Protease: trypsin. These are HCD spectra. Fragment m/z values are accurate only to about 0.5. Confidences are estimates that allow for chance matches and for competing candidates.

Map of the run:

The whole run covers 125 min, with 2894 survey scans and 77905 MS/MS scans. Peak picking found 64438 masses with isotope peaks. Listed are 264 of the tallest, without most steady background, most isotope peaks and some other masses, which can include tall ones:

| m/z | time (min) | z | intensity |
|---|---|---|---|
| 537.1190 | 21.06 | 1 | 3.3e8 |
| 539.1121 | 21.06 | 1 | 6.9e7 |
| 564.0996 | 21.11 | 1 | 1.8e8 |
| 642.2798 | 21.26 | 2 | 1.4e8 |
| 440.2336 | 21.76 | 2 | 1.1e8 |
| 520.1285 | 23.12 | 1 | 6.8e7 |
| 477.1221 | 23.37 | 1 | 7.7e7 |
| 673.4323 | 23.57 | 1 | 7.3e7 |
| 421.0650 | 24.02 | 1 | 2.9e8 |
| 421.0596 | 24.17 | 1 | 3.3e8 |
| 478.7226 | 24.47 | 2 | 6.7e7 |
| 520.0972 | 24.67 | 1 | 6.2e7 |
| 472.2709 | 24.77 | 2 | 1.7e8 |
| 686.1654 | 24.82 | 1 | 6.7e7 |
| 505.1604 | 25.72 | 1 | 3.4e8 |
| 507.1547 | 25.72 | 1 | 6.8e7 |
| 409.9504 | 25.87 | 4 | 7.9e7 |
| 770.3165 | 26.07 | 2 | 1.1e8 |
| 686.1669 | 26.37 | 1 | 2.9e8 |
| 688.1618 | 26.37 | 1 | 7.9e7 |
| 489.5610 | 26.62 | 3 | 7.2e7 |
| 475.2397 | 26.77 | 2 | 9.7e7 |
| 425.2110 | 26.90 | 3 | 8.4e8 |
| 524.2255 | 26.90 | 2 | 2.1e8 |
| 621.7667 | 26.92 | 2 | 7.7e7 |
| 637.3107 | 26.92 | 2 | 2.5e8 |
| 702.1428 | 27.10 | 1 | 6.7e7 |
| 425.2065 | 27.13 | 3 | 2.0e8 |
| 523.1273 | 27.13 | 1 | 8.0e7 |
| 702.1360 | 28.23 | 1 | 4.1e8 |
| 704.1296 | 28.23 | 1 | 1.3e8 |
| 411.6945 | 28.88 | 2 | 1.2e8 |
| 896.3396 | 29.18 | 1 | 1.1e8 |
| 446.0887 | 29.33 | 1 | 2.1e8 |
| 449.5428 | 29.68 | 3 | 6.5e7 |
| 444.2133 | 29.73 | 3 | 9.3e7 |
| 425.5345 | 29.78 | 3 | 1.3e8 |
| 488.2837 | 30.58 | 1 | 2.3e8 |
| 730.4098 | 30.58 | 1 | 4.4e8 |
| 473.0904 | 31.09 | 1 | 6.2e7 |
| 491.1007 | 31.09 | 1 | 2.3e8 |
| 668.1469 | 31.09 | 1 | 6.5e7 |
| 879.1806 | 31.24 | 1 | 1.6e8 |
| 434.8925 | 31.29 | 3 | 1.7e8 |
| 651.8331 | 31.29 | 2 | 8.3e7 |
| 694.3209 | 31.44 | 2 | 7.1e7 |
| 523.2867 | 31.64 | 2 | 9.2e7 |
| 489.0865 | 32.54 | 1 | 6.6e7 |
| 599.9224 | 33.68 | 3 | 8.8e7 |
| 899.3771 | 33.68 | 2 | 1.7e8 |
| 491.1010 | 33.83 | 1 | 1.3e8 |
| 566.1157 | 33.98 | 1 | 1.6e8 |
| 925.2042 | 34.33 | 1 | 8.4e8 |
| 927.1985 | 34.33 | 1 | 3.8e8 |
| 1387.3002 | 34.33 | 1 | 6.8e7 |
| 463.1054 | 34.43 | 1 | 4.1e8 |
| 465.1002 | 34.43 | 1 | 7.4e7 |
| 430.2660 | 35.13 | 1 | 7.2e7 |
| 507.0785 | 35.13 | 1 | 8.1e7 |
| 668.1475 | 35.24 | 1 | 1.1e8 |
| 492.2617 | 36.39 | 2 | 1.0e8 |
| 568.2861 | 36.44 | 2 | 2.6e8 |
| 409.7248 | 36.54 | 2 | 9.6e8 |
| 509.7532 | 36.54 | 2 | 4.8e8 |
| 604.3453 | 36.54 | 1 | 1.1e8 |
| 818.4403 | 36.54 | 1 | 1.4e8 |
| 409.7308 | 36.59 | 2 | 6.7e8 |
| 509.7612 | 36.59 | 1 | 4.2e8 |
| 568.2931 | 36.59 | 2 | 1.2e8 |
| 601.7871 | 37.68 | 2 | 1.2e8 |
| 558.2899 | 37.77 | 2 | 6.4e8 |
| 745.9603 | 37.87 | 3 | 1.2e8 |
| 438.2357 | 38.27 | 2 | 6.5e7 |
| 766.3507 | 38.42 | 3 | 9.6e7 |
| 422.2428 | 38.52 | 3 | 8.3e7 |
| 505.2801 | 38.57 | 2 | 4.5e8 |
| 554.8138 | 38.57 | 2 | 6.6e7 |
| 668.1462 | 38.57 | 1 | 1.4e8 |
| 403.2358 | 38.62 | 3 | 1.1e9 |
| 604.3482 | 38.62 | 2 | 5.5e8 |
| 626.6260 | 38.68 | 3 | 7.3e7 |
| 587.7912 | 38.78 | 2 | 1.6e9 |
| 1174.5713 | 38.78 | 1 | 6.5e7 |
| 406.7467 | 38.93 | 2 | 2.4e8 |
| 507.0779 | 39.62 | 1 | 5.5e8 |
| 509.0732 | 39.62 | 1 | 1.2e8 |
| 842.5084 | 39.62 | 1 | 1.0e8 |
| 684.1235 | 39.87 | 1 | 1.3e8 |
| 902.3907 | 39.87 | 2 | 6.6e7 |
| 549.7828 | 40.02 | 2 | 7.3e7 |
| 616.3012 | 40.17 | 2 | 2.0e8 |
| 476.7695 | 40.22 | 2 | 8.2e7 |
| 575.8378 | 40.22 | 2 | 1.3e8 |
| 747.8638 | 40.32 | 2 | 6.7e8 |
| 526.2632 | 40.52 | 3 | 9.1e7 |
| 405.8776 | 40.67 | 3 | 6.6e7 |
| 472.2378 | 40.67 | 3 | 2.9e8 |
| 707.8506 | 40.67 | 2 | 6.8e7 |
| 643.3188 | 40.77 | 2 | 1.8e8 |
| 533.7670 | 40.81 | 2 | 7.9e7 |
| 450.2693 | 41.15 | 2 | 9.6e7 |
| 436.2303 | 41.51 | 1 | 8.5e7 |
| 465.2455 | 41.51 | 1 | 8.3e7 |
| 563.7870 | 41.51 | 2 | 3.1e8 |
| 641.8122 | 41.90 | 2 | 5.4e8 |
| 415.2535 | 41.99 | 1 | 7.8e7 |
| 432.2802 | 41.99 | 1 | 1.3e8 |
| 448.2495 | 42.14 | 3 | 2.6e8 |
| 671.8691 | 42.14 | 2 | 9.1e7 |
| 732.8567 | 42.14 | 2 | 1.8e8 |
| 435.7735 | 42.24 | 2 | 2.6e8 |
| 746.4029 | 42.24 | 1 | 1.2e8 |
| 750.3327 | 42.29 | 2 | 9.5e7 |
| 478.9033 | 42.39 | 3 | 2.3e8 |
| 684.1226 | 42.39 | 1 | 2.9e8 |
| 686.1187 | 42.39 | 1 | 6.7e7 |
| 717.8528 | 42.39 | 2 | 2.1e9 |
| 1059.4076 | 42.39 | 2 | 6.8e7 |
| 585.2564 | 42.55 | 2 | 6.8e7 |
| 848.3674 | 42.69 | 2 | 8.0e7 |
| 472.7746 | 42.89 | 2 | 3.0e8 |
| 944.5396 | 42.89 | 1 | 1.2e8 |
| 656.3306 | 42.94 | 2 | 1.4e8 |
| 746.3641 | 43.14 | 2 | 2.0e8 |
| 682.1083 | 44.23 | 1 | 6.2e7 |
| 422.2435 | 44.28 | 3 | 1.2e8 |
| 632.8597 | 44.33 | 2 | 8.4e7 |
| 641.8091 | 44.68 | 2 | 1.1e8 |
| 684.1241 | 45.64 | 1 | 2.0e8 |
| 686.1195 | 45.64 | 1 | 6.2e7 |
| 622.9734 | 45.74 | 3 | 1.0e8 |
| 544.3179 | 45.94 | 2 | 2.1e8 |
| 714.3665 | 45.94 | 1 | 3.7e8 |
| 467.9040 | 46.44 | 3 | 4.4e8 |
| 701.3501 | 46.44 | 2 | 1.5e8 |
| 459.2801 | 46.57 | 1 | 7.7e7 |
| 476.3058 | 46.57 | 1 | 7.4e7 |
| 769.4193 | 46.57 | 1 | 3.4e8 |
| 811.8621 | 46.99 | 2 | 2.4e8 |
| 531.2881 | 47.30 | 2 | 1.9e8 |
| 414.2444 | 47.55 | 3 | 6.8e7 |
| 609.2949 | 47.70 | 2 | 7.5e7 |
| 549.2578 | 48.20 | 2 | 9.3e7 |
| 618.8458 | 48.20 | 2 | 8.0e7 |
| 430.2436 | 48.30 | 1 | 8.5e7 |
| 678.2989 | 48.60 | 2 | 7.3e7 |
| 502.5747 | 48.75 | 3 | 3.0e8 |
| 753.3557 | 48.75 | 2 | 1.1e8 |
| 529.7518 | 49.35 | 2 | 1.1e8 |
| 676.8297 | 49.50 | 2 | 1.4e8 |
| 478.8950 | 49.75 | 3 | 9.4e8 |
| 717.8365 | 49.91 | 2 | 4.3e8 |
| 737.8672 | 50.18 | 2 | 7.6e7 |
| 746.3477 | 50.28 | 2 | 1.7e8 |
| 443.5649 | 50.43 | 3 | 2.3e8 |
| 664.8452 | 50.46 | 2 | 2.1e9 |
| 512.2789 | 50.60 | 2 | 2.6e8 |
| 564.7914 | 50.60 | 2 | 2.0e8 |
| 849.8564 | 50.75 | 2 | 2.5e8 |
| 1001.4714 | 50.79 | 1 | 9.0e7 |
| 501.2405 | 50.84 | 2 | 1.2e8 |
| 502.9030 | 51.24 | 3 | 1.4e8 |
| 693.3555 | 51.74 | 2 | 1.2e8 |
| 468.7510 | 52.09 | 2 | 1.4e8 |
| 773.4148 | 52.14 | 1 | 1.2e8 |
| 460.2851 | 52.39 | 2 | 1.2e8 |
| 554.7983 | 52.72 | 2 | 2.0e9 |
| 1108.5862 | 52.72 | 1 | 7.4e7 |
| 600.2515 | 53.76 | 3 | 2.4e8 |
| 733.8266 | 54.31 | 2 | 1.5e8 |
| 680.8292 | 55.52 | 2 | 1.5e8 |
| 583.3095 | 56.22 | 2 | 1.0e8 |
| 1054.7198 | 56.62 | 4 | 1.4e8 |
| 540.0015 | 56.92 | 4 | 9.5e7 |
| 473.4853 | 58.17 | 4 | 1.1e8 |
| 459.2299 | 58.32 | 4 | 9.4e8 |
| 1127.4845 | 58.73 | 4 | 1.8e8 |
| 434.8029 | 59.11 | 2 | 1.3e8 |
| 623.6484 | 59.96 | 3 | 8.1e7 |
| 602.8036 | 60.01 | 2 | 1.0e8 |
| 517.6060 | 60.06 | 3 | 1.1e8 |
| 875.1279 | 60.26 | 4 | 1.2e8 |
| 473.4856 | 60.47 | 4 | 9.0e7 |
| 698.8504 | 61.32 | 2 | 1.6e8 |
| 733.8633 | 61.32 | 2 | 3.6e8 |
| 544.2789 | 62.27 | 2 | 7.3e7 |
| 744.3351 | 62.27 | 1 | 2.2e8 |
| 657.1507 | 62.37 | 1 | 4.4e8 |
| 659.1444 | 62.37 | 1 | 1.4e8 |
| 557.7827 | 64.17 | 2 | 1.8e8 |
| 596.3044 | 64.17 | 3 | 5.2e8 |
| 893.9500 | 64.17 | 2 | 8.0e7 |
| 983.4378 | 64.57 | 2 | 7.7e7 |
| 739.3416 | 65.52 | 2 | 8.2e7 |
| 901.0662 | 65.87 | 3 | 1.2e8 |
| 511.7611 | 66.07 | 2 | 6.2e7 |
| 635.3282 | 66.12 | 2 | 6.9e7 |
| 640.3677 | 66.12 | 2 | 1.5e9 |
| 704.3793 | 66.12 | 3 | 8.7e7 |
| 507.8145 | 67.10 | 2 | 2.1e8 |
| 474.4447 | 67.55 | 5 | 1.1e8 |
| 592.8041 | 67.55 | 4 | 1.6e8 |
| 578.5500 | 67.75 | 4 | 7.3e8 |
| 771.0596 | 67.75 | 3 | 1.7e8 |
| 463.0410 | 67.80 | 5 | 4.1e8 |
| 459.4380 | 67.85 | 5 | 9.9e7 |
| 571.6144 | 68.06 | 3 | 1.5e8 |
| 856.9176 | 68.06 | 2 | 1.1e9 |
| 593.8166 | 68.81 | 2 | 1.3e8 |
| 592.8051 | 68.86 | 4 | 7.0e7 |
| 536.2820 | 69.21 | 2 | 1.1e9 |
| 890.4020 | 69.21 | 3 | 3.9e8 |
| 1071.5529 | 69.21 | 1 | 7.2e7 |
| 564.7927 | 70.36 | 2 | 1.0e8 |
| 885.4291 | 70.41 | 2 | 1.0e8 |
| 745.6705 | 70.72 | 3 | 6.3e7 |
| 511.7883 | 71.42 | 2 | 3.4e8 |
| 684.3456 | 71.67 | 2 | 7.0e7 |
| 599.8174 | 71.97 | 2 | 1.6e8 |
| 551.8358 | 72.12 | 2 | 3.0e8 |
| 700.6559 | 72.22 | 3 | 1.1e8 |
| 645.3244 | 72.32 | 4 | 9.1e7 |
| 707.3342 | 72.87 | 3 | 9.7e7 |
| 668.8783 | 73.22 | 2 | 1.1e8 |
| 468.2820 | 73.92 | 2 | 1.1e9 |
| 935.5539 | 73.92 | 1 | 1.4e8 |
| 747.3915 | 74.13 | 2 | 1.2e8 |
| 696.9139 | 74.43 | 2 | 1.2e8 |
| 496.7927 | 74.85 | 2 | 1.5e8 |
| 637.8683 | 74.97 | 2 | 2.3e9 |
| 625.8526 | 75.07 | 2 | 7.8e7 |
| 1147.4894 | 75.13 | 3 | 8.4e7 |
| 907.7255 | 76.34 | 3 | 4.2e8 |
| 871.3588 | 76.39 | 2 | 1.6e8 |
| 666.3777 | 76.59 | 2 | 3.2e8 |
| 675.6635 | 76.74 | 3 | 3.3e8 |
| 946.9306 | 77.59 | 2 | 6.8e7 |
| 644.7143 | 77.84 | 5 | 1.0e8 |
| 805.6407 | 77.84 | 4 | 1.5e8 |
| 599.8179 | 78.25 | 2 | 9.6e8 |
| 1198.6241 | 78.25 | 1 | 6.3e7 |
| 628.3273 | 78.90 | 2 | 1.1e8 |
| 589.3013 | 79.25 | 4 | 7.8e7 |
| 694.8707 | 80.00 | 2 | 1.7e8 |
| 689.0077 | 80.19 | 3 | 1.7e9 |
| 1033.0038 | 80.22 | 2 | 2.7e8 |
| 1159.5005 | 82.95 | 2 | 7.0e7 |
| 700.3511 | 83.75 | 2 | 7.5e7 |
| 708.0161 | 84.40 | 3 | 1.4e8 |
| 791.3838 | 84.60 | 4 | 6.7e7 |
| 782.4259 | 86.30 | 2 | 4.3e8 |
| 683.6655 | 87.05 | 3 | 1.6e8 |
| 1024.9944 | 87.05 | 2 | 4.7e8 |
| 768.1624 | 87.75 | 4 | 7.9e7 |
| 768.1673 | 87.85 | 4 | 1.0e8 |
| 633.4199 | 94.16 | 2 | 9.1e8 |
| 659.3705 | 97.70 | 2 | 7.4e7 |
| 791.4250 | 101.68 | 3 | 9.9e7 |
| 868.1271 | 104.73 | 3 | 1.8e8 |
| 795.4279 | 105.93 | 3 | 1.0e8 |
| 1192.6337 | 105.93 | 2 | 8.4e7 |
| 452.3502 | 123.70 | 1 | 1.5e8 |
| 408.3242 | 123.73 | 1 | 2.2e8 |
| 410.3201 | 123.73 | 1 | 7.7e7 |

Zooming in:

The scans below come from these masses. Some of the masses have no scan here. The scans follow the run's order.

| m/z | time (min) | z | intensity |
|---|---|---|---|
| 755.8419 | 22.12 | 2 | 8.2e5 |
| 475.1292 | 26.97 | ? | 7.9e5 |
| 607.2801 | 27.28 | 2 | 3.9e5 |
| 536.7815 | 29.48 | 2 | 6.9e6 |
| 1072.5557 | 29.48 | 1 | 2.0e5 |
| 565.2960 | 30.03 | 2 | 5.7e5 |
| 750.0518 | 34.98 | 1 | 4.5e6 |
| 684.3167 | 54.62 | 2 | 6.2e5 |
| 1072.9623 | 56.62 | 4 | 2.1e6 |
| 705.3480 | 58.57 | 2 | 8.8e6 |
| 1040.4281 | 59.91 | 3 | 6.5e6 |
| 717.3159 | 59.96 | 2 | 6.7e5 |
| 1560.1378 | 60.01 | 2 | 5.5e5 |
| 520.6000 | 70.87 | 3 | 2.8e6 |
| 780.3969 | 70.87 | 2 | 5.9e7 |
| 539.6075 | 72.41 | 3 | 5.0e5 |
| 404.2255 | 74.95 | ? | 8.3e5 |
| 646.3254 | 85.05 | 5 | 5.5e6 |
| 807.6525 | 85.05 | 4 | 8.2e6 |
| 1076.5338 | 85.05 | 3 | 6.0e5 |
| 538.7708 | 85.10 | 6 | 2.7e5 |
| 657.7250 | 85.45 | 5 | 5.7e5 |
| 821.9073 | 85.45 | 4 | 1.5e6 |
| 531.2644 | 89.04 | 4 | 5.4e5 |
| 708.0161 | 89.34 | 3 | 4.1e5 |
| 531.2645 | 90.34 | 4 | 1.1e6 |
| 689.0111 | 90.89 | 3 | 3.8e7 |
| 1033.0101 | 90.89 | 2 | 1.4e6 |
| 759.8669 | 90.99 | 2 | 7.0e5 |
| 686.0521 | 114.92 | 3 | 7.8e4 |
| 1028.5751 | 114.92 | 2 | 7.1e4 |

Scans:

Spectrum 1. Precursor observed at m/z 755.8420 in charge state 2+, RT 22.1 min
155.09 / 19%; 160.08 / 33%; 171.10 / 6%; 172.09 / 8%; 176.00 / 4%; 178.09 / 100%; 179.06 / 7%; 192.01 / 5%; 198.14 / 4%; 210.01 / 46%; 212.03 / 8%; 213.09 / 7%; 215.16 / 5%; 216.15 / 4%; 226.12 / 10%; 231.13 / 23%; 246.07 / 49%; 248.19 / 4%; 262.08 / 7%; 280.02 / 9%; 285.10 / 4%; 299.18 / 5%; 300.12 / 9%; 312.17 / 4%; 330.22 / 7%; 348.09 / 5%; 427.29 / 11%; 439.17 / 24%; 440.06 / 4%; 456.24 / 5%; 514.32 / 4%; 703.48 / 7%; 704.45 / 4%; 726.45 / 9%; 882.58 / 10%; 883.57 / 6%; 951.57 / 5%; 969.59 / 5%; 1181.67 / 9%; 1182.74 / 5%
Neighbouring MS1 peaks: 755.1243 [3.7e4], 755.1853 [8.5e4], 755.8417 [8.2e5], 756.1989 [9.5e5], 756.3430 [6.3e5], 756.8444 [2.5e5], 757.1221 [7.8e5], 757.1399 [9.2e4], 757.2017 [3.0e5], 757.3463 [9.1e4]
Fragment annotation: y2+ (231.13), y4+ (456.24), y8+ (882.58), y9+ (969.59), y11+ (1181.67), b3+ (172.09), b5+ (330.22), b6+ (427.29), b9+ (726.45), y9-H2O+ (951.57), b5-H2O+ (312.17), a4+ (215.16), a7+ (514.32), y8+ iso1 (883.57), y11+ iso1 (1182.74)
Best hit: GGGASPDSPNSKPQPD
Reliability: high, 99%

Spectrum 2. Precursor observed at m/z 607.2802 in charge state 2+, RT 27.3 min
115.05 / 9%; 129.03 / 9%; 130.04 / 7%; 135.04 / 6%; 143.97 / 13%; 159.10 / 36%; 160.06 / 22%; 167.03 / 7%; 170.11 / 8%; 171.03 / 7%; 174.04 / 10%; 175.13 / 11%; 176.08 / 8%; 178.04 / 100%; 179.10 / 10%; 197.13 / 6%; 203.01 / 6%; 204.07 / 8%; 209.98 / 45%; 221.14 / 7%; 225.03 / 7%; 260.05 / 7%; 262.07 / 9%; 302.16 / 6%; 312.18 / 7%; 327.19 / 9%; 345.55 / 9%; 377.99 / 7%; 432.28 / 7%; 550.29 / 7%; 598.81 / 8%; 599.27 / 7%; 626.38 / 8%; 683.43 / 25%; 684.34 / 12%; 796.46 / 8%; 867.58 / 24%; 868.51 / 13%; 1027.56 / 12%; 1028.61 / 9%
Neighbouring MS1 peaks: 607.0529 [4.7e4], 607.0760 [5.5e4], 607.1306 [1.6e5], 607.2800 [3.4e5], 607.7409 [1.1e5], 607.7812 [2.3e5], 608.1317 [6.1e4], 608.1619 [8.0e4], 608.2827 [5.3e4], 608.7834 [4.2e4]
Fragment annotation: y1+ (175.13), y3+ (432.28), y4+ (626.38), y5+ (683.43), y6+ (796.46), y7+ (867.58), y8+ (1027.56), y5+ iso1 (684.34), y7+ iso1 (868.51), y8+ iso1 (1028.61)
Best hit: WC[Carbamidomethyl]AIGH[Carbamidomethyl]QER
Reliability: medium, 70%
Runners-up: something else, very low, 30%

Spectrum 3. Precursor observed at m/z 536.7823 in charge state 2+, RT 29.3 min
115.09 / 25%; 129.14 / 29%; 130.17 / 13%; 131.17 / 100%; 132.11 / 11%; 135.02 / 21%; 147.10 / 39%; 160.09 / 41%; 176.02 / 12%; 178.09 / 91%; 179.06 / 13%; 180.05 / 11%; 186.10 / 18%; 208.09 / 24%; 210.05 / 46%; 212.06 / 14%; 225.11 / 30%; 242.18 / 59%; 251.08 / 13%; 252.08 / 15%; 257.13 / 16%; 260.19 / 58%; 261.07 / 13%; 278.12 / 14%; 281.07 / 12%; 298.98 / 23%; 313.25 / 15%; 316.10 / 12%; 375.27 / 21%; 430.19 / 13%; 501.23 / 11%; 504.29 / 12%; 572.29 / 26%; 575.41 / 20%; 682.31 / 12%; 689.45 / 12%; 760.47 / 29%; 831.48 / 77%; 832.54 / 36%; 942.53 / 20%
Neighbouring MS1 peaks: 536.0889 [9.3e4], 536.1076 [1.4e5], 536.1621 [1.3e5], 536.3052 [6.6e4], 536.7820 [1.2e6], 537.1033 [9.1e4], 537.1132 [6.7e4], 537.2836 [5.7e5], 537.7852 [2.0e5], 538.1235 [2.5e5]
Fragment annotation: y1+ (147.10), y2+ (260.19), y3+ (375.27), y4+ (504.29), y5+ (575.41), y6+ (689.45), y7+ (760.47), y8+ (831.48), b2+ (242.18), b3+ (313.25), y1-H2O+ (129.14), y9-NH3+ (942.53), b2-NH3+ (225.11), y8+ iso1 (832.54)
Best hit: LQAANAEDIK
Reliability: fairly high, 90%

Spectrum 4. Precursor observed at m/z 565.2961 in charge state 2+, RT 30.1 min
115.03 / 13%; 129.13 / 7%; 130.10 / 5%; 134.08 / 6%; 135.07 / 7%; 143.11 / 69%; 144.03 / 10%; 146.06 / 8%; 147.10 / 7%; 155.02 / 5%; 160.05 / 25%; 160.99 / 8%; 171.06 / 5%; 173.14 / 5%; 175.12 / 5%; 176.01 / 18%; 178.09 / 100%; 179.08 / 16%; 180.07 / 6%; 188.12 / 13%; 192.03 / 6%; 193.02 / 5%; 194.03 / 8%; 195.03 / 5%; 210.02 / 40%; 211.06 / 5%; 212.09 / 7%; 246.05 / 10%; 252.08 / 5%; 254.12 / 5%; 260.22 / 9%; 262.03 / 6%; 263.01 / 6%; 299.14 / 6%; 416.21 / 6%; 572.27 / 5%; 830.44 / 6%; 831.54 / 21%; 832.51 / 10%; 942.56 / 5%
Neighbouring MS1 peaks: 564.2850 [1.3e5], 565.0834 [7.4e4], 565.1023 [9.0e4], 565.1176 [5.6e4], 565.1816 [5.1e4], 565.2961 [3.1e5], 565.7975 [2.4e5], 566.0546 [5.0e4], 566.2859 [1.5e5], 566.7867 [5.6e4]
Fragment annotation: y2+ (260.22), y8+ (831.54), y8++ (416.21), b1+ (171.06), b2+ (299.14), y1-H2O+ (129.13), y9-NH3+ (942.56), a1+ (143.11), y8+ iso1 (832.51)
Best hit: [Carbamidomethyl]-LQAANAEDIK
Reliability: low, 40%
Runners-up: something else, low, 60%

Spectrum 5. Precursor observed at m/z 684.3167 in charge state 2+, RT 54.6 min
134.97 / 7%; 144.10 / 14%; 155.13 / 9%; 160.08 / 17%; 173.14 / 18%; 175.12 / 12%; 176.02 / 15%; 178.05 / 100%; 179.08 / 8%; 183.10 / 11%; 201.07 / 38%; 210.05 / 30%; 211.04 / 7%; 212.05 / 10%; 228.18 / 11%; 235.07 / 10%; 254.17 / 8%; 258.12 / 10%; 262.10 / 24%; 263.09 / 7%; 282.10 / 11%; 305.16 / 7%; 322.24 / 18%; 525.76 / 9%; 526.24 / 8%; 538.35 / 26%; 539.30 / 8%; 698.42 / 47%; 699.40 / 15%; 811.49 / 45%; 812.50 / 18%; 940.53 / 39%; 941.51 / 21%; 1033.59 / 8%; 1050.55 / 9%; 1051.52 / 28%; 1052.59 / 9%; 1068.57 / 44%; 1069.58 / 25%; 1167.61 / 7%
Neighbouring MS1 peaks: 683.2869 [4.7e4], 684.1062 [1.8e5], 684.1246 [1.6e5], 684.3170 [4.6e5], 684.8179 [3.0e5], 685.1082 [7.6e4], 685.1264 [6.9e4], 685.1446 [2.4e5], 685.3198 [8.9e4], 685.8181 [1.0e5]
Fragment annotation: y1+ (175.12), y2+ (322.24), y4+ (538.35), y5+ (698.42), y6+ (811.49), y7+ (940.53), y8+ (1068.57), y9+ (1167.61), b2+ (201.07), y2-NH3+ (305.16), y8-H2O+ (1050.55), y8-NH3+ (1051.52), b2-H2O+ (183.10), b3-H2O+ (282.10), a2+ (173.14), y5+ iso1 (699.40), y6+ iso1 (812.50), y7+ iso1 (941.51), y8-NH3+ iso1 (1052.59), y8+ iso1 (1069.58)
Best hit: EAVQELC[Carbamidomethyl]SEFR
Reliability: high, 99%

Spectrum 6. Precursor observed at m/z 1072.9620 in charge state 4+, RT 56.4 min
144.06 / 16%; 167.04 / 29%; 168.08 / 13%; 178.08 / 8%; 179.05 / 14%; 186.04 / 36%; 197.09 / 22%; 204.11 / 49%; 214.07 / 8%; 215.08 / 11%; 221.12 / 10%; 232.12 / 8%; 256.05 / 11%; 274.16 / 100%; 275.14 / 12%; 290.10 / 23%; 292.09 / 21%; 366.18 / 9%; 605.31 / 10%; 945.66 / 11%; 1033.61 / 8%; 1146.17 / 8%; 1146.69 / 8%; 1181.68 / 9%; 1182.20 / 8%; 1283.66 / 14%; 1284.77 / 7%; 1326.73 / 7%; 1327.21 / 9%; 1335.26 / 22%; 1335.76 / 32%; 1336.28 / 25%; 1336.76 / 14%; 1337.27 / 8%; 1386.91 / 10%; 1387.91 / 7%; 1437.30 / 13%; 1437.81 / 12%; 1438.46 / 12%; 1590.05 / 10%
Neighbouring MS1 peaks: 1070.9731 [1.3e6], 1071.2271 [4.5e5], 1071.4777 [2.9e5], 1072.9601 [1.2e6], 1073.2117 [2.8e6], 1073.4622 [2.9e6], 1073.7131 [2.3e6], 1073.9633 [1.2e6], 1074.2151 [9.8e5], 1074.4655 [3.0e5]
Fragment annotation: no assignments
Best hit: no confident match

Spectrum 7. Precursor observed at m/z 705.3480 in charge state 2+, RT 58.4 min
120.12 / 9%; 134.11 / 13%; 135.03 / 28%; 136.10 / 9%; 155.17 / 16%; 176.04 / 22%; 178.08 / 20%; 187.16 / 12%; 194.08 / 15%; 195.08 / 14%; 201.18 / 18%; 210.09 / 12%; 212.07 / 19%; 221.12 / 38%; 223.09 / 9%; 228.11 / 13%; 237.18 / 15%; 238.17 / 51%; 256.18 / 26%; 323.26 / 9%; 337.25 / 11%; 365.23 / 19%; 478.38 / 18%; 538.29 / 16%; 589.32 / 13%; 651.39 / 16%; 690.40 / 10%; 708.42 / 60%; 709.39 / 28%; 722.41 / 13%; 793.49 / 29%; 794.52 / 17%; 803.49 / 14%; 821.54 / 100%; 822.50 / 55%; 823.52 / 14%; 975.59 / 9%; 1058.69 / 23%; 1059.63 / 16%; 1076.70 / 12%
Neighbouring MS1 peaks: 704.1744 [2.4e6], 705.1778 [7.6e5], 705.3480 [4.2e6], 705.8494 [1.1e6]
Fragment annotation: y1+ (134.11), y2+ (221.12), y6+ (589.32), b3+ (228.11), b4+ (365.23), b5+ (478.38), b7+ (708.42), b8+ (821.54), b10+ (975.59), b11+ (1076.70), b7-H2O+ (690.40), b8-H2O+ (803.49), b11-H2O+ (1058.69), a4+ (337.25), a8+ (793.49), b7+ iso1 (709.39), b8+ iso1 (822.50), b11-H2O+ iso1 (1059.63)
Best hit: AVGHLDDLPGTLSD
Reliability: high, 99%

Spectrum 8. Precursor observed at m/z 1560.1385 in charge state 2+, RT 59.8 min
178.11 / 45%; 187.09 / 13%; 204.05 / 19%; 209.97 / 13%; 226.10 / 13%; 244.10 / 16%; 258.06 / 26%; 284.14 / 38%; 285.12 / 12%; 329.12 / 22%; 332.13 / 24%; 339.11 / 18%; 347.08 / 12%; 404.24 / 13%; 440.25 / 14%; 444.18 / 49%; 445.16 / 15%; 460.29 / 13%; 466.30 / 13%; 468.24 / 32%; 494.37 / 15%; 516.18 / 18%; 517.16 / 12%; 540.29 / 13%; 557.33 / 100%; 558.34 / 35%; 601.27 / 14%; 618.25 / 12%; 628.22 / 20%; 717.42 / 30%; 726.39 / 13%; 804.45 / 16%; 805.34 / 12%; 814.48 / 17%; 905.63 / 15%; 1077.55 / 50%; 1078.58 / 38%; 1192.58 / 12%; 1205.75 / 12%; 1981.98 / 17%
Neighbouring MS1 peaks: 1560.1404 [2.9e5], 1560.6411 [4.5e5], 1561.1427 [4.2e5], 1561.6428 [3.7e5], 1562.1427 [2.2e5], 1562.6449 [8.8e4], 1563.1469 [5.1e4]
Fragment annotation: y3+ (332.13), y4+ (460.29), y5+ (557.33), y6+ (717.42), y7+ (804.45), y8+ (905.63), y10+ (1077.55), y11+ (1192.58), b8+ (814.48), y5-NH3+ (540.29), b4-H2O+ (339.11), b5-H2O+ (468.24), b6-H2O+ (628.22), b7-NH3+ (726.39), a4+ (329.12), a6+ (618.25), y5+ iso1 (558.34), y10+ iso1 (1078.58)
Best hit: ELGGEC[Carbamidomethyl]PADPLPC[Carbamidomethyl]EELC[Carbamidomethyl]DGDTSC[Carbamidomethyl]PQGQK
Reliability: fairly high, 90%

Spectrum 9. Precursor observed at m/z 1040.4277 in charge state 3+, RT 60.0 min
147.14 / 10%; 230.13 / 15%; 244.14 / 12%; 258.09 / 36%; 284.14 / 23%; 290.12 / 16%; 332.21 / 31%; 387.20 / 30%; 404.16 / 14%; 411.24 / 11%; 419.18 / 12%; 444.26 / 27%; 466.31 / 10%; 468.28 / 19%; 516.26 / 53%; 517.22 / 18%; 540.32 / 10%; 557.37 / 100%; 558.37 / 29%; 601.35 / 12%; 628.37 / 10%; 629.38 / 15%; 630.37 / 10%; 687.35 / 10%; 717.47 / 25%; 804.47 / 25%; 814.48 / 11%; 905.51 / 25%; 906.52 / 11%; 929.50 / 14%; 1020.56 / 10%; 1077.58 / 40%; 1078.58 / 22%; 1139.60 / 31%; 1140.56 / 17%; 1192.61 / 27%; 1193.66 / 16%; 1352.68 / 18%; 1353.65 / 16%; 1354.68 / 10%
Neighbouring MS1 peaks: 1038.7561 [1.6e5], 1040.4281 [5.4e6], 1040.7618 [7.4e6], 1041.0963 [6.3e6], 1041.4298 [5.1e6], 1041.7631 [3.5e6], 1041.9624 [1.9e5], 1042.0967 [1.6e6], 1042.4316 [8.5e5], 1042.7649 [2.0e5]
The same neutral mass as scan 8, in a different charge state and at about the same time. The peaks in common include that scan's b8+, y3+, y5+, y6+, y7+, y8+, y10+ and y11+.
Fragment annotation: y1+ (147.14), y3+ (332.21), y5+ (557.37), y6+ (717.47), y7+ (804.47), y8+ (905.51), y9+ (1020.56), y10+ (1077.58), y11+ (1192.61), y12+ (1352.68), b8+ (814.48), b9+ (929.50), b11+ (1139.60), y5-NH3+ (540.32), b5-H2O+ (468.28), b6-H2O+ (628.37), y5+ iso1 (558.37), y8+ iso1 (906.52), y10+ iso1 (1078.58), b11+ iso1 (1140.56), y11+ iso1 (1193.66), y12+ iso1 (1353.65)
Best hit: ELGGEC[Carbamidomethyl]PADPLPC[Carbamidomethyl]EELC[Carbamidomethyl]DGDTSC[Carbamidomethyl]PQGQK
Reliability: high, 99%

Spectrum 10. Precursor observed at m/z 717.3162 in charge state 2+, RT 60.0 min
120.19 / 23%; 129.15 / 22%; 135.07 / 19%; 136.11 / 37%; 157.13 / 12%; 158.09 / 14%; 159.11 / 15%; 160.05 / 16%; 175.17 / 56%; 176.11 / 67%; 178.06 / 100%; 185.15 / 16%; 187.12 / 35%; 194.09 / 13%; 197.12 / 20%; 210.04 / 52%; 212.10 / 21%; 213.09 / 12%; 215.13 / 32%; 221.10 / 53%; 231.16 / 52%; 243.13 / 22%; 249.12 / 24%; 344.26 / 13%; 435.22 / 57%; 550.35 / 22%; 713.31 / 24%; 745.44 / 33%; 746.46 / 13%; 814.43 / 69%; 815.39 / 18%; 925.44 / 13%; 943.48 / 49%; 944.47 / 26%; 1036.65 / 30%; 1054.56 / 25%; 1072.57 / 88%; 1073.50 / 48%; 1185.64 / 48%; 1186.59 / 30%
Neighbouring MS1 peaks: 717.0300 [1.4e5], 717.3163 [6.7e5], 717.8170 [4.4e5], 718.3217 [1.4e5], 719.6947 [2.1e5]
Fragment annotation: y1+ (175.17), y3+ (435.22), y4+ (550.35), y5+ (713.31), y6+ (814.43), y7+ (943.48), y8+ (1072.57), y9+ (1185.64), b2+ (249.12), y1-H2O+ (157.13), y1-NH3+ (158.09), y7-H2O+ (925.44), y8-H2O+ (1054.56), b2-H2O+ (231.16), b3-H2O+ (344.26), a2+ (221.10), immonium Y (136.11), y6+ iso1 (815.39), y7+ iso1 (944.47), y8+ iso1 (1073.50), y9+ iso1 (1186.59)
Best hit: FTLEETYDMER
Reliability: high, 99%

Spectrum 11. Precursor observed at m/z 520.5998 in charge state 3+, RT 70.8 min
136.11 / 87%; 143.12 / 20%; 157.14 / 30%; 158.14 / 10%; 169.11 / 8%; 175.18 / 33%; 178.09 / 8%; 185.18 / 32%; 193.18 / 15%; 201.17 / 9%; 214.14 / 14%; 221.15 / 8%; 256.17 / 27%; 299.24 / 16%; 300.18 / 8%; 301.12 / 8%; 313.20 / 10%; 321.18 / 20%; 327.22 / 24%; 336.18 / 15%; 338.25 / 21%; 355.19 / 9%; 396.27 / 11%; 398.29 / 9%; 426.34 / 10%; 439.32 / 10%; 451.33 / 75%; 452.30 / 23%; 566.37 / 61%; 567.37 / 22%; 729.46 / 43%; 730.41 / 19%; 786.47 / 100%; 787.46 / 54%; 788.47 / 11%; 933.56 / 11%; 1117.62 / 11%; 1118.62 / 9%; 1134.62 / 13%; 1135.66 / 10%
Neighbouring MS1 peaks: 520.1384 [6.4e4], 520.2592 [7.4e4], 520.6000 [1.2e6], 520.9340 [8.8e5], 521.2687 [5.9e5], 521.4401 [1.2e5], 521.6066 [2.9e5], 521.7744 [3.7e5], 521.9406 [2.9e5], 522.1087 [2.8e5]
Fragment annotation: y1+ (175.18), y2+ (338.25), y3+ (451.33), y4+ (566.37), y5+ (729.46), y6+ (786.47), y7+ (933.56), y9+ (1134.62), b2+ (185.18), b3+ (256.17), b4+ (327.22), b5+ (426.34), y2-NH3+ (321.18), a4+ (299.24), y1-H2O+ or a2+ (157.14), immonium Y (136.11), y3+ iso1 (452.30), y4+ iso1 (567.37), y5+ iso1 (730.41), y6+ iso1 (787.46), y9+ iso1 (1135.66)
Best hit: LAAAVSNFGYDLYR
Reliability: high, 99%

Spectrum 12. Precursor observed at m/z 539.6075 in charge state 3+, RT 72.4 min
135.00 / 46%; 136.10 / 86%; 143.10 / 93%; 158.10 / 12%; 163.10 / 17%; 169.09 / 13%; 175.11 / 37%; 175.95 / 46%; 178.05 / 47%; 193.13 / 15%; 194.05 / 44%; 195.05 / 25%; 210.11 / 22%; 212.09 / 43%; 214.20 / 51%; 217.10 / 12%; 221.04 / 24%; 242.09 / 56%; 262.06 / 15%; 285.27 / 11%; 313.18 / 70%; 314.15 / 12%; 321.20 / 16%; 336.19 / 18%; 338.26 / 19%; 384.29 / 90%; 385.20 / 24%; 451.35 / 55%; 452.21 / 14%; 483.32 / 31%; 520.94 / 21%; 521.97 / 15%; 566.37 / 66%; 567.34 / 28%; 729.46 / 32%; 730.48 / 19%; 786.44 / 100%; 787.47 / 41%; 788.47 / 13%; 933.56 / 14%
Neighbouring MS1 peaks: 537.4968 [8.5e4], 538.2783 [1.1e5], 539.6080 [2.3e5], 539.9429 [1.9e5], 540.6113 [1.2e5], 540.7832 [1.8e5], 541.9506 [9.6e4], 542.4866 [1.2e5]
Against scan 11, this peptide measures about 57.02 Da heavier. Shared peaks include that scan's y1+, y2+, y3+, y4+, y5+, y6+ and y7+. Shifted by that mass: scan 11's b3+ to 313.18, b4+ to 384.29, b5+ to 483.32.
Fragment annotation: y1+ (175.11), y2+ (338.26), y3+ (451.35), y4+ (566.37), y5+ (729.46), y6+ (786.44), y7+ (933.56), b3+ (313.18), b4+ (384.29), b5+ (483.32), y1-NH3+ (158.10), y2-NH3+ (321.20), a1+ (143.10), a2+ (214.20), a3+ (285.27), immonium Y (136.10), b4+ iso1 (385.20), y3+ iso1 (452.21), y4+ iso1 (567.34), y5+ iso1 (730.48), y6+ iso1 (787.47)
Best hit: [Carbamidomethyl]-LAAAVSNFGYDLYR
Reliability: medium, 70%
Runners-up: something else, very low, 30%

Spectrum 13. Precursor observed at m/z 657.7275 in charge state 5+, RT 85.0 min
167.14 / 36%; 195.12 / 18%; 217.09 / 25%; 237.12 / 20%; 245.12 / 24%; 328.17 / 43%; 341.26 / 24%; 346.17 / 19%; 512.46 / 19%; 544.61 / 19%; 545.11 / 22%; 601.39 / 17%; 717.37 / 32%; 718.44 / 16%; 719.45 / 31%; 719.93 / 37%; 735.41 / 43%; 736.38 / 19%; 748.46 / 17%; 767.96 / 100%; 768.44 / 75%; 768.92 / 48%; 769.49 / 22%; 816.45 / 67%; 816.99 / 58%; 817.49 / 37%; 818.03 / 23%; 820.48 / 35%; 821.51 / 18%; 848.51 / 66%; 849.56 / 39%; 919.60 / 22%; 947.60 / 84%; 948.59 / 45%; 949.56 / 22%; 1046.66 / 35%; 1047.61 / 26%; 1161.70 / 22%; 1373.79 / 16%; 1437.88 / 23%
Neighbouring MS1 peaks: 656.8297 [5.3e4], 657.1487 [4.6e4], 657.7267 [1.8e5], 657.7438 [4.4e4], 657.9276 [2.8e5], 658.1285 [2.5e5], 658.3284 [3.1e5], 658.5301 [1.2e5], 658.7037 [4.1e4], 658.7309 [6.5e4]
Fragment annotation: y2+ (341.26), y4+ (601.39), y5+ (748.46), y11+ (1437.88), y11++ (719.45), y12++ (767.96), y13++ (816.45), b6+ (735.41), b7+ (848.51), b10+ (1161.70), b6-H2O+ (717.37), b12-H2O+ (1373.79), a7+ (820.48), a8+ (919.60), y13+++ or y8-H2O++ (545.11), b8+ or y15++ (947.60), b9+ or b18++ (1046.66), b6-H2O+ iso1 (718.44), b6+ iso1 (736.38), b7+ iso1 (849.56)
Best hit: RPC[Carbamidomethyl]FSSLVVDETYVPPPFSDDKFIFH[Carbamidomethyl]K
Reliability: low, 40%
Runners-up: something else, low, 60%

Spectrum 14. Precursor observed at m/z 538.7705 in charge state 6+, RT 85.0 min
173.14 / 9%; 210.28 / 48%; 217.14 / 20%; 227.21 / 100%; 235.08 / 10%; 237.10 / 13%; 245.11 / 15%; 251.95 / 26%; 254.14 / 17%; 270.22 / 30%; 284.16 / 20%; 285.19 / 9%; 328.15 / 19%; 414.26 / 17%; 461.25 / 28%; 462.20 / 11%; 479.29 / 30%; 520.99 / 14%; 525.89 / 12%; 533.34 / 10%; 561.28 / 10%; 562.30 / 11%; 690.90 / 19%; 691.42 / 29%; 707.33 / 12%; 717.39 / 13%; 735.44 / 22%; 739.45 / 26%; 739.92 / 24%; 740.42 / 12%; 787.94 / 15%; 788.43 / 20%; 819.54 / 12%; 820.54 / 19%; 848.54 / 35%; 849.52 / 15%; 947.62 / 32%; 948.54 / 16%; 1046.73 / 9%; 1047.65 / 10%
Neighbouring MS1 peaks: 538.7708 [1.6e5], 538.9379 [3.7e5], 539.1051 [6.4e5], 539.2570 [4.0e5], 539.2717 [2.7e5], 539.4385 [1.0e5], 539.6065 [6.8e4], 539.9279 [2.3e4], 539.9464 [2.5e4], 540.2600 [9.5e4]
Fragment annotation: y2+ (284.16), y5+ (691.42), y6+ (819.54), y11++ (690.90), y12++ (739.45), y13++ (787.94), b2+ (254.14), b3+ (414.26), b4+ (561.28), b6+ (735.44), b7+ (848.54), b8+ (947.62), b2-NH3+ (237.10), b6-H2O+ (717.39), a4+ (533.34), a6+ (707.33), b18++ or b9+ (1046.73), b7+ iso1 (849.52), b8+ iso1 (948.54)
Best hit: RPC[Carbamidomethyl]FSSLVVDETYVPPPFSDDKFIFHK
Reliability: high, 99%

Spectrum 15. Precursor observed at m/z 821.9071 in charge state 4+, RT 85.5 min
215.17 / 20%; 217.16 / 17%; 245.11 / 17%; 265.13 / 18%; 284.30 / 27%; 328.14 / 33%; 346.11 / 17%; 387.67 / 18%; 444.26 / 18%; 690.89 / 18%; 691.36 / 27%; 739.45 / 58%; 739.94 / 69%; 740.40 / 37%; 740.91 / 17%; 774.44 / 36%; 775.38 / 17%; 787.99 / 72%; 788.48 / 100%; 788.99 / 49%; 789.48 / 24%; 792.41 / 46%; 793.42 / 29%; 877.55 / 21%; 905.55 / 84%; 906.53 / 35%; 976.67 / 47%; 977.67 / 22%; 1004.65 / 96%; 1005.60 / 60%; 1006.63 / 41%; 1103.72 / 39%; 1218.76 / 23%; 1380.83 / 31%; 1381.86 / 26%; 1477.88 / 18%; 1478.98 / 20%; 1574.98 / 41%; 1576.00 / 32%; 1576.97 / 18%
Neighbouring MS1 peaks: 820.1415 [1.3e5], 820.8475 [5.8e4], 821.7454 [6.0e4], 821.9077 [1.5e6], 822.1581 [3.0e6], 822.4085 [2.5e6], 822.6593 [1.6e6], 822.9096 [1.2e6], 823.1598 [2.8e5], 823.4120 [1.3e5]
Fragment annotation: y2+ (284.30), y11+ (1380.83), y11++ (690.89), y12+ (1477.88), y12++ (739.45), y13+ (1574.98), y13++ (787.99), b6+ (792.41), b7+ (905.55), b8+ (1004.65), b9+ (1103.72), b10+ (1218.76), y25-H2O++ (1478.98), b6-H2O+ (774.44), a7+ (877.55), a8+ (976.67), b6-H2O+ iso1 (775.38), b6+ iso1 (793.42), b7+ iso1 (906.53), b8+ iso1 (1005.60), y11+ iso1 (1381.86), y13+ iso1 (1576.00)
Best hit: [Carbamidomethyl]-RPC[Carbamidomethyl]FSSLVVDETYVPPPFSDDKFIFHK
Reliability: very low, 30%
Runners-up: something else, medium, 70%

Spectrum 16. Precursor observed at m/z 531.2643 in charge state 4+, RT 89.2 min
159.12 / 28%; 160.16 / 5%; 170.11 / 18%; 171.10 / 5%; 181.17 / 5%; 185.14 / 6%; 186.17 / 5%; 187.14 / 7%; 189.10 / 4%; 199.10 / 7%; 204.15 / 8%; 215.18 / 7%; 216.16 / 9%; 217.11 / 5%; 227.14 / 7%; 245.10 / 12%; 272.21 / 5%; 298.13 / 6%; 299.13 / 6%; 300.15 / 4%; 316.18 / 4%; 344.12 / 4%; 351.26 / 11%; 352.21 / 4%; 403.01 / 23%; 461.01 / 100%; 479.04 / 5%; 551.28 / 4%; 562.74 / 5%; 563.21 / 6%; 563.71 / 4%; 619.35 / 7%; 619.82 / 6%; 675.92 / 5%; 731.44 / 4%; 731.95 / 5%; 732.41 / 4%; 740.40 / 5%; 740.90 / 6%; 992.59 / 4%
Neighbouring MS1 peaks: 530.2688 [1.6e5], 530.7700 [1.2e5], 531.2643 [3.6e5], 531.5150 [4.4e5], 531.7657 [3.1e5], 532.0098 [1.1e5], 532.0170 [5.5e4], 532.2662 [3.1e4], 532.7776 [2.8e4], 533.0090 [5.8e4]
Fragment annotation: y2+ (204.15), y3+ (351.26), y9++ (562.74), y10++ (619.35), y11++ (675.92), y12++ (740.40), b2+ (245.10), b3+ (344.12), y2-NH3+ (187.14), b2-H2O+ (227.14), a3+ (316.18), immonium W (159.12)
Best hit: EDVIWELLNHAQEH[Carbamidomethyl]FGK
Reliability: very low, 30%
Runners-up: EDVIWELLNH[Carbamidomethyl]AQEHFGK, very low, 30%; EDVIWELLNHAQE[Carbamidomethyl]HFGK, very low, 10%; something else, very low, 30%

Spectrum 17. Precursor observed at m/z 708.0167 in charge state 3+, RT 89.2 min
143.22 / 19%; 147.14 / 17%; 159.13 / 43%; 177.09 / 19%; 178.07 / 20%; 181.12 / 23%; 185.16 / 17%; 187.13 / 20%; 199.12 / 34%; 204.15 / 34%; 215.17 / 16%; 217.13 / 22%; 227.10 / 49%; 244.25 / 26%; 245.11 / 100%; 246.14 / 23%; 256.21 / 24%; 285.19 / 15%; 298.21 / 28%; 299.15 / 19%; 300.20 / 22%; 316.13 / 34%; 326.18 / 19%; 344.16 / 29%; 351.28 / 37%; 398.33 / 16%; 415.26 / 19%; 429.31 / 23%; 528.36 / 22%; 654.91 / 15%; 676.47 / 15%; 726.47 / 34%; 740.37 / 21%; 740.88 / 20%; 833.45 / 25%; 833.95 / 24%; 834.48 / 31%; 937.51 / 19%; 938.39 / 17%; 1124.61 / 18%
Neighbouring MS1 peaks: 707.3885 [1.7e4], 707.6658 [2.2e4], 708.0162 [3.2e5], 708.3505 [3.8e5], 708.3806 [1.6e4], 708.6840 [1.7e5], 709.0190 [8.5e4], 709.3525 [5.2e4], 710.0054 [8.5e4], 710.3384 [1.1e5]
Fragment annotation: y1+ (147.14), y2+ (204.15), y3+ (351.28), y9+ (1124.61), y12++ (740.37), y13++ (833.45), b2+ (245.11), b3+ (344.16), y2-NH3+ (187.13), b2-H2O+ (227.10), b3-H2O+ (326.18), a2+ (217.13), a3+ (316.13), a4+ (429.31), immonium W (159.13)
Best hit: EDVIWELLNH[Carbamidomethyl]AQEHFGK
Reliability: very low, 30%
Runners-up: EDVIWELLNHAQEH[Carbamidomethyl]FGK, very low, 25%; EDVIWELLNHAQE[Carbamidomethyl]HFGK, very low, 10%; something else, very low, 35%

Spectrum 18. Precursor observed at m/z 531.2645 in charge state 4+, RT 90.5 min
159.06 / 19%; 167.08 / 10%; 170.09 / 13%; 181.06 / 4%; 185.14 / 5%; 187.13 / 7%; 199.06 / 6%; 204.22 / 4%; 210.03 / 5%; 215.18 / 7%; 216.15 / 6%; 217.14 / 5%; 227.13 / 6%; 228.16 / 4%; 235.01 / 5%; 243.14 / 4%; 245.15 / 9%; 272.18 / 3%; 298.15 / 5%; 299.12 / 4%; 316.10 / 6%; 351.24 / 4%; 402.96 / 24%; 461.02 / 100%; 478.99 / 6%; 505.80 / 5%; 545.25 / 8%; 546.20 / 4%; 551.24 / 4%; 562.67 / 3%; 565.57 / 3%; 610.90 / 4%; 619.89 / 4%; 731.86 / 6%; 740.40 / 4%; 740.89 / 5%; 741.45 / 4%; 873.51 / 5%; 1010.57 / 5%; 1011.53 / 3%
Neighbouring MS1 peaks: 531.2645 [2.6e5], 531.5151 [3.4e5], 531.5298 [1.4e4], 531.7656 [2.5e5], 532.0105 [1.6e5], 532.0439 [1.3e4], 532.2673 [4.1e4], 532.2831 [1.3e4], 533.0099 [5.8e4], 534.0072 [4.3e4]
Fragment annotation: y2+ (204.22), y3+ (351.24), y4+ (545.25), y7+ (873.51), y8+ (1010.57), y8++ (505.80), y12++ (740.40), b2+ (245.15), y2-NH3+ (187.13), b2-H2O+ (227.13), immonium W (159.06), y4+ iso1 (546.20), y8+ iso1 (1011.53)
Best hit: EDVIWELLNHAQEH[Carbamidomethyl]FGK
Reliability: medium, 65%
Runners-up: something else, very low, 35%

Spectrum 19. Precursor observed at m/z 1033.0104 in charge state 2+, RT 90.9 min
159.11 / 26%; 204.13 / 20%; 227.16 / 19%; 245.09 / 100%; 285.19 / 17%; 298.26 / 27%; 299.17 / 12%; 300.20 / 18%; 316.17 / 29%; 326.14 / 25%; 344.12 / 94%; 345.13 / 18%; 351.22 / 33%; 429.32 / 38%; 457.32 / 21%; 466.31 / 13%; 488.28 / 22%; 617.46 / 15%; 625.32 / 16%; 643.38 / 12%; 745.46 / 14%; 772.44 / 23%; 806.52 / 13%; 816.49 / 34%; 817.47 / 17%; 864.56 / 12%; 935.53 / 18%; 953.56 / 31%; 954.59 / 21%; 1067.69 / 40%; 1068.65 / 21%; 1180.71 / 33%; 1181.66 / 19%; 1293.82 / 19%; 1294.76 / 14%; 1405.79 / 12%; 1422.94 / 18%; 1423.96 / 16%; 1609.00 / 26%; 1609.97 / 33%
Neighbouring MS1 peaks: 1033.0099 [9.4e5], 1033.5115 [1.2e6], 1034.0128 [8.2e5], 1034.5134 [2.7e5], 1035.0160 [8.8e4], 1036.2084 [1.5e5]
Fragment annotation: y2+ (204.13), y3+ (351.22), y4+ (488.28), y5+ (617.46), y6+ (745.46), y7+ (816.49), y8+ (953.56), y9+ (1067.69), y10+ (1180.71), y11+ (1293.82), y12+ (1422.94), y13+ (1609.00), b2+ (245.09), b3+ (344.12), b4+ (457.32), b5+ (643.38), b6+ (772.44), y8-H2O+ (935.53), y12-NH3+ (1405.79), b2-H2O+ (227.16), b3-H2O+ (326.14), b5-H2O+ (625.32), a3+ (316.17), a4+ (429.32), immonium W (159.11), y7+ iso1 (817.47), y8+ iso1 (954.59), y9+ iso1 (1068.65), y10+ iso1 (1181.66), y11+ iso1 (1294.76), y12+ iso1 (1423.96)
Best hit: EDVIWELLNHAQEHFGK
Reliability: high, 99%

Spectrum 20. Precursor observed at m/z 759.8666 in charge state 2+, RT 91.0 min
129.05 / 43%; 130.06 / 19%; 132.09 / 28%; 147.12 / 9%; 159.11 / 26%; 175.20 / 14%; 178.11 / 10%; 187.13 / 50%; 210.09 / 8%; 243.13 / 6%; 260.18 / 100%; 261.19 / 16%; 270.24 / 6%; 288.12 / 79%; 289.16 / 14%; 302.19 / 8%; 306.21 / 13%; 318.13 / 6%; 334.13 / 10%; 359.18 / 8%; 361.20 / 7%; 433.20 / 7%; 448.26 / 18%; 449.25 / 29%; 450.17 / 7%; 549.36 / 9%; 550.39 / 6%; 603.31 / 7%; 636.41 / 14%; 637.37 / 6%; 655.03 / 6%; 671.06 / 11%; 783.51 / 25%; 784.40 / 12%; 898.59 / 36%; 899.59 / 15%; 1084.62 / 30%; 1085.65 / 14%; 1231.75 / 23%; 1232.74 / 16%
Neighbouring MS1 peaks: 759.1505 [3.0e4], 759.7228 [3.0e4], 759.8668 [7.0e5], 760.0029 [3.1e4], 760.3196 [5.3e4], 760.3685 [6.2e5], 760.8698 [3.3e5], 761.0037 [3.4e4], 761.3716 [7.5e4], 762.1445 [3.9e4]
Fragment annotation: y1+ (147.12), y3+ (361.20), y4+ (448.26), y5+ (549.36), y6+ (636.41), y7+ (783.51), y8+ (898.59), y9+ (1084.62), y10+ (1231.75), b2+ (288.12), y1-H2O+ (129.05), y2-NH3+ (243.13), b2-H2O+ (270.24), b4-H2O+ (603.31), y2+ or a2+ (260.18), immonium W (159.11), y6+ iso1 (637.37), y7+ iso1 (784.40), y8+ iso1 (899.59), y9+ iso1 (1085.65), y10+ iso1 (1232.74)
Best hit: TWFWDFSTSTIK
Reliability: high, 99%

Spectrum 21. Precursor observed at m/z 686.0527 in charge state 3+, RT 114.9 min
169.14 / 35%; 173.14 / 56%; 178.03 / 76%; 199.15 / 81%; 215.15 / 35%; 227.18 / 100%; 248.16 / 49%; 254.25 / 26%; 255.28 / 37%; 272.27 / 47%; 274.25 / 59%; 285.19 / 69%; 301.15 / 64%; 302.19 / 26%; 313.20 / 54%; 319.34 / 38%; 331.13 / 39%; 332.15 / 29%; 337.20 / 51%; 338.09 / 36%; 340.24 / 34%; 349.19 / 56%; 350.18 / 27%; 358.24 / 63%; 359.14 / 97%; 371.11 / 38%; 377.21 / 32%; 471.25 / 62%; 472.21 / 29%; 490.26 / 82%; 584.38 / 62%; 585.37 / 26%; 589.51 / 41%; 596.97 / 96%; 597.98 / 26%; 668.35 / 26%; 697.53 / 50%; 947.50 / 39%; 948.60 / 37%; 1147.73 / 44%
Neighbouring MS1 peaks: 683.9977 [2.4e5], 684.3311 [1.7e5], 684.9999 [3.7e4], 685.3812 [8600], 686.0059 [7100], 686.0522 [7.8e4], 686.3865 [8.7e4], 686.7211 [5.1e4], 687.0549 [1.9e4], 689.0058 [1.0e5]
Fragment annotation: y2+ (248.16), y3+ (377.21), y4+ (490.26), y5+ (589.51), y8+ (947.50), y10+ (1147.73), b2+ (227.18), b3+ (340.24), b6+ (697.53), a2+ (199.15), b12-H2O++ or b12-NH3++ (668.35)
Best hit: LLLLDELVSLENDVIETK
Reliability: high, 99%

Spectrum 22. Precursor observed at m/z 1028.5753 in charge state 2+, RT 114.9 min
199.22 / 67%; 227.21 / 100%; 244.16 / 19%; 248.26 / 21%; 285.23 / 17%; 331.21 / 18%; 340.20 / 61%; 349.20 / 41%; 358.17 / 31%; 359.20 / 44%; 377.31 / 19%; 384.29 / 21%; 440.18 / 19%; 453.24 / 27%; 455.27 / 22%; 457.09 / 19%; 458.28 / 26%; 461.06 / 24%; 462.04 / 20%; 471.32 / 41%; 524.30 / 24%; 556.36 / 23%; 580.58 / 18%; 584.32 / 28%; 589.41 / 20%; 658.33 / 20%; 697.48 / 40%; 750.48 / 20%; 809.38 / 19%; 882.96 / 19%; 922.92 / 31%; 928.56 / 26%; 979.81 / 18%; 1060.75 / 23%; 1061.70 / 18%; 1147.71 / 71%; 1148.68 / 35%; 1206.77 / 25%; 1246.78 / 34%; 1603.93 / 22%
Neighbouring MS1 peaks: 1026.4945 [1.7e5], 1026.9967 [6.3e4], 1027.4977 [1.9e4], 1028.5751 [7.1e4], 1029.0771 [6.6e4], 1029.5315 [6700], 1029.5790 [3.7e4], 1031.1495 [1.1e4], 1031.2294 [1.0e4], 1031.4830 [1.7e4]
Same neutral mass as scan 21, at another charge and at about the same time. Recurring here: that scan's b2+, b3+, b6+, y2+, y3+, y5+ and y10+.
Fragment annotation: y2+ (248.26), y3+ (377.31), y5+ (589.41), y9+ (1060.75), y10+ (1147.71), y11+ (1246.78), y14+ (1603.93), b2+ (227.21), b3+ (340.20), b4+ (453.24), b6+ (697.48), a2+ (199.22), y9+ iso1 (1061.70), y10+ iso1 (1148.68)
Best hit: LLLLDELVSLENDVIETK
Reliability: high, 99%

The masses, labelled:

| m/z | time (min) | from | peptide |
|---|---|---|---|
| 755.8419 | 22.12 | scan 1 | GGGASPDSPNSKPQPD |
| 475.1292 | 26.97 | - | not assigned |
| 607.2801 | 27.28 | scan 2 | WC[Carbamidomethyl]AIGH[Carbamidomethyl]QER (uncertain) |
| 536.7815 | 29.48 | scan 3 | LQAANAEDIK |
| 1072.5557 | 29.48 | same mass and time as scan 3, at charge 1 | LQAANAEDIK |
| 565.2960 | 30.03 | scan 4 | [Carbamidomethyl]-LQAANAEDIK (only a guess) |
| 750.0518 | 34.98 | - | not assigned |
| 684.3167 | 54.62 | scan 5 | EAVQELC[Carbamidomethyl]SEFR |
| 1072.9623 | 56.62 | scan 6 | not assigned |
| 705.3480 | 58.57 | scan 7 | AVGHLDDLPGTLSD |
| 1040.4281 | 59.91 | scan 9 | ELGGEC[Carbamidomethyl]PADPLPC[Carbamidomethyl]EELC[Carbamidomethyl]DGDTSC[Carbamidomethyl]PQGQK |
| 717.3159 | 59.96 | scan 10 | FTLEETYDMER |
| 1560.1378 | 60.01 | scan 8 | ELGGEC[Carbamidomethyl]PADPLPC[Carbamidomethyl]EELC[Carbamidomethyl]DGDTSC[Carbamidomethyl]PQGQK |
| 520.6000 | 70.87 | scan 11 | LAAAVSNFGYDLYR |
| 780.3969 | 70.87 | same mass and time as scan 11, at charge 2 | LAAAVSNFGYDLYR |
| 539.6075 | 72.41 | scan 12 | [Carbamidomethyl]-LAAAVSNFGYDLYR (uncertain) |
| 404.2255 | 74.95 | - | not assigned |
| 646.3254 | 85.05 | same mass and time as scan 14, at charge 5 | RPC[Carbamidomethyl]FSSLVVDETYVPPPFSDDKFIFHK |
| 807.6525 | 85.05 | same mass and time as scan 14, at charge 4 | RPC[Carbamidomethyl]FSSLVVDETYVPPPFSDDKFIFHK |
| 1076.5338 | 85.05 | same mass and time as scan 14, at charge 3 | RPC[Carbamidomethyl]FSSLVVDETYVPPPFSDDKFIFHK |
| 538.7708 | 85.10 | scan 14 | RPC[Carbamidomethyl]FSSLVVDETYVPPPFSDDKFIFHK |
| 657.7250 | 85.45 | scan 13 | RPC[Carbamidomethyl]FSSLVVDETYVPPPFSDDKFIFH[Carbamidomethyl]K (only a guess) |
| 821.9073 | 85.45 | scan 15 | [Carbamidomethyl]-RPC[Carbamidomethyl]FSSLVVDETYVPPPFSDDKFIFHK (only a guess) |
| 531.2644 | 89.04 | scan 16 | EDVIWELLNHAQEH[Carbamidomethyl]FGK (only a guess) |
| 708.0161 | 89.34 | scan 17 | EDVIWELLNH[Carbamidomethyl]AQEHFGK (only a guess) |
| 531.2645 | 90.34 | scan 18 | EDVIWELLNHAQEH[Carbamidomethyl]FGK (uncertain) |
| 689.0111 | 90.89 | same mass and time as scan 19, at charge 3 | EDVIWELLNHAQEHFGK |
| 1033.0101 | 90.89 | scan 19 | EDVIWELLNHAQEHFGK |
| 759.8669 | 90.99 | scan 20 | TWFWDFSTSTIK |
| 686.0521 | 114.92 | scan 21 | LLLLDELVSLENDVIETK |
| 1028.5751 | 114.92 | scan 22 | LLLLDELVSLENDVIETK |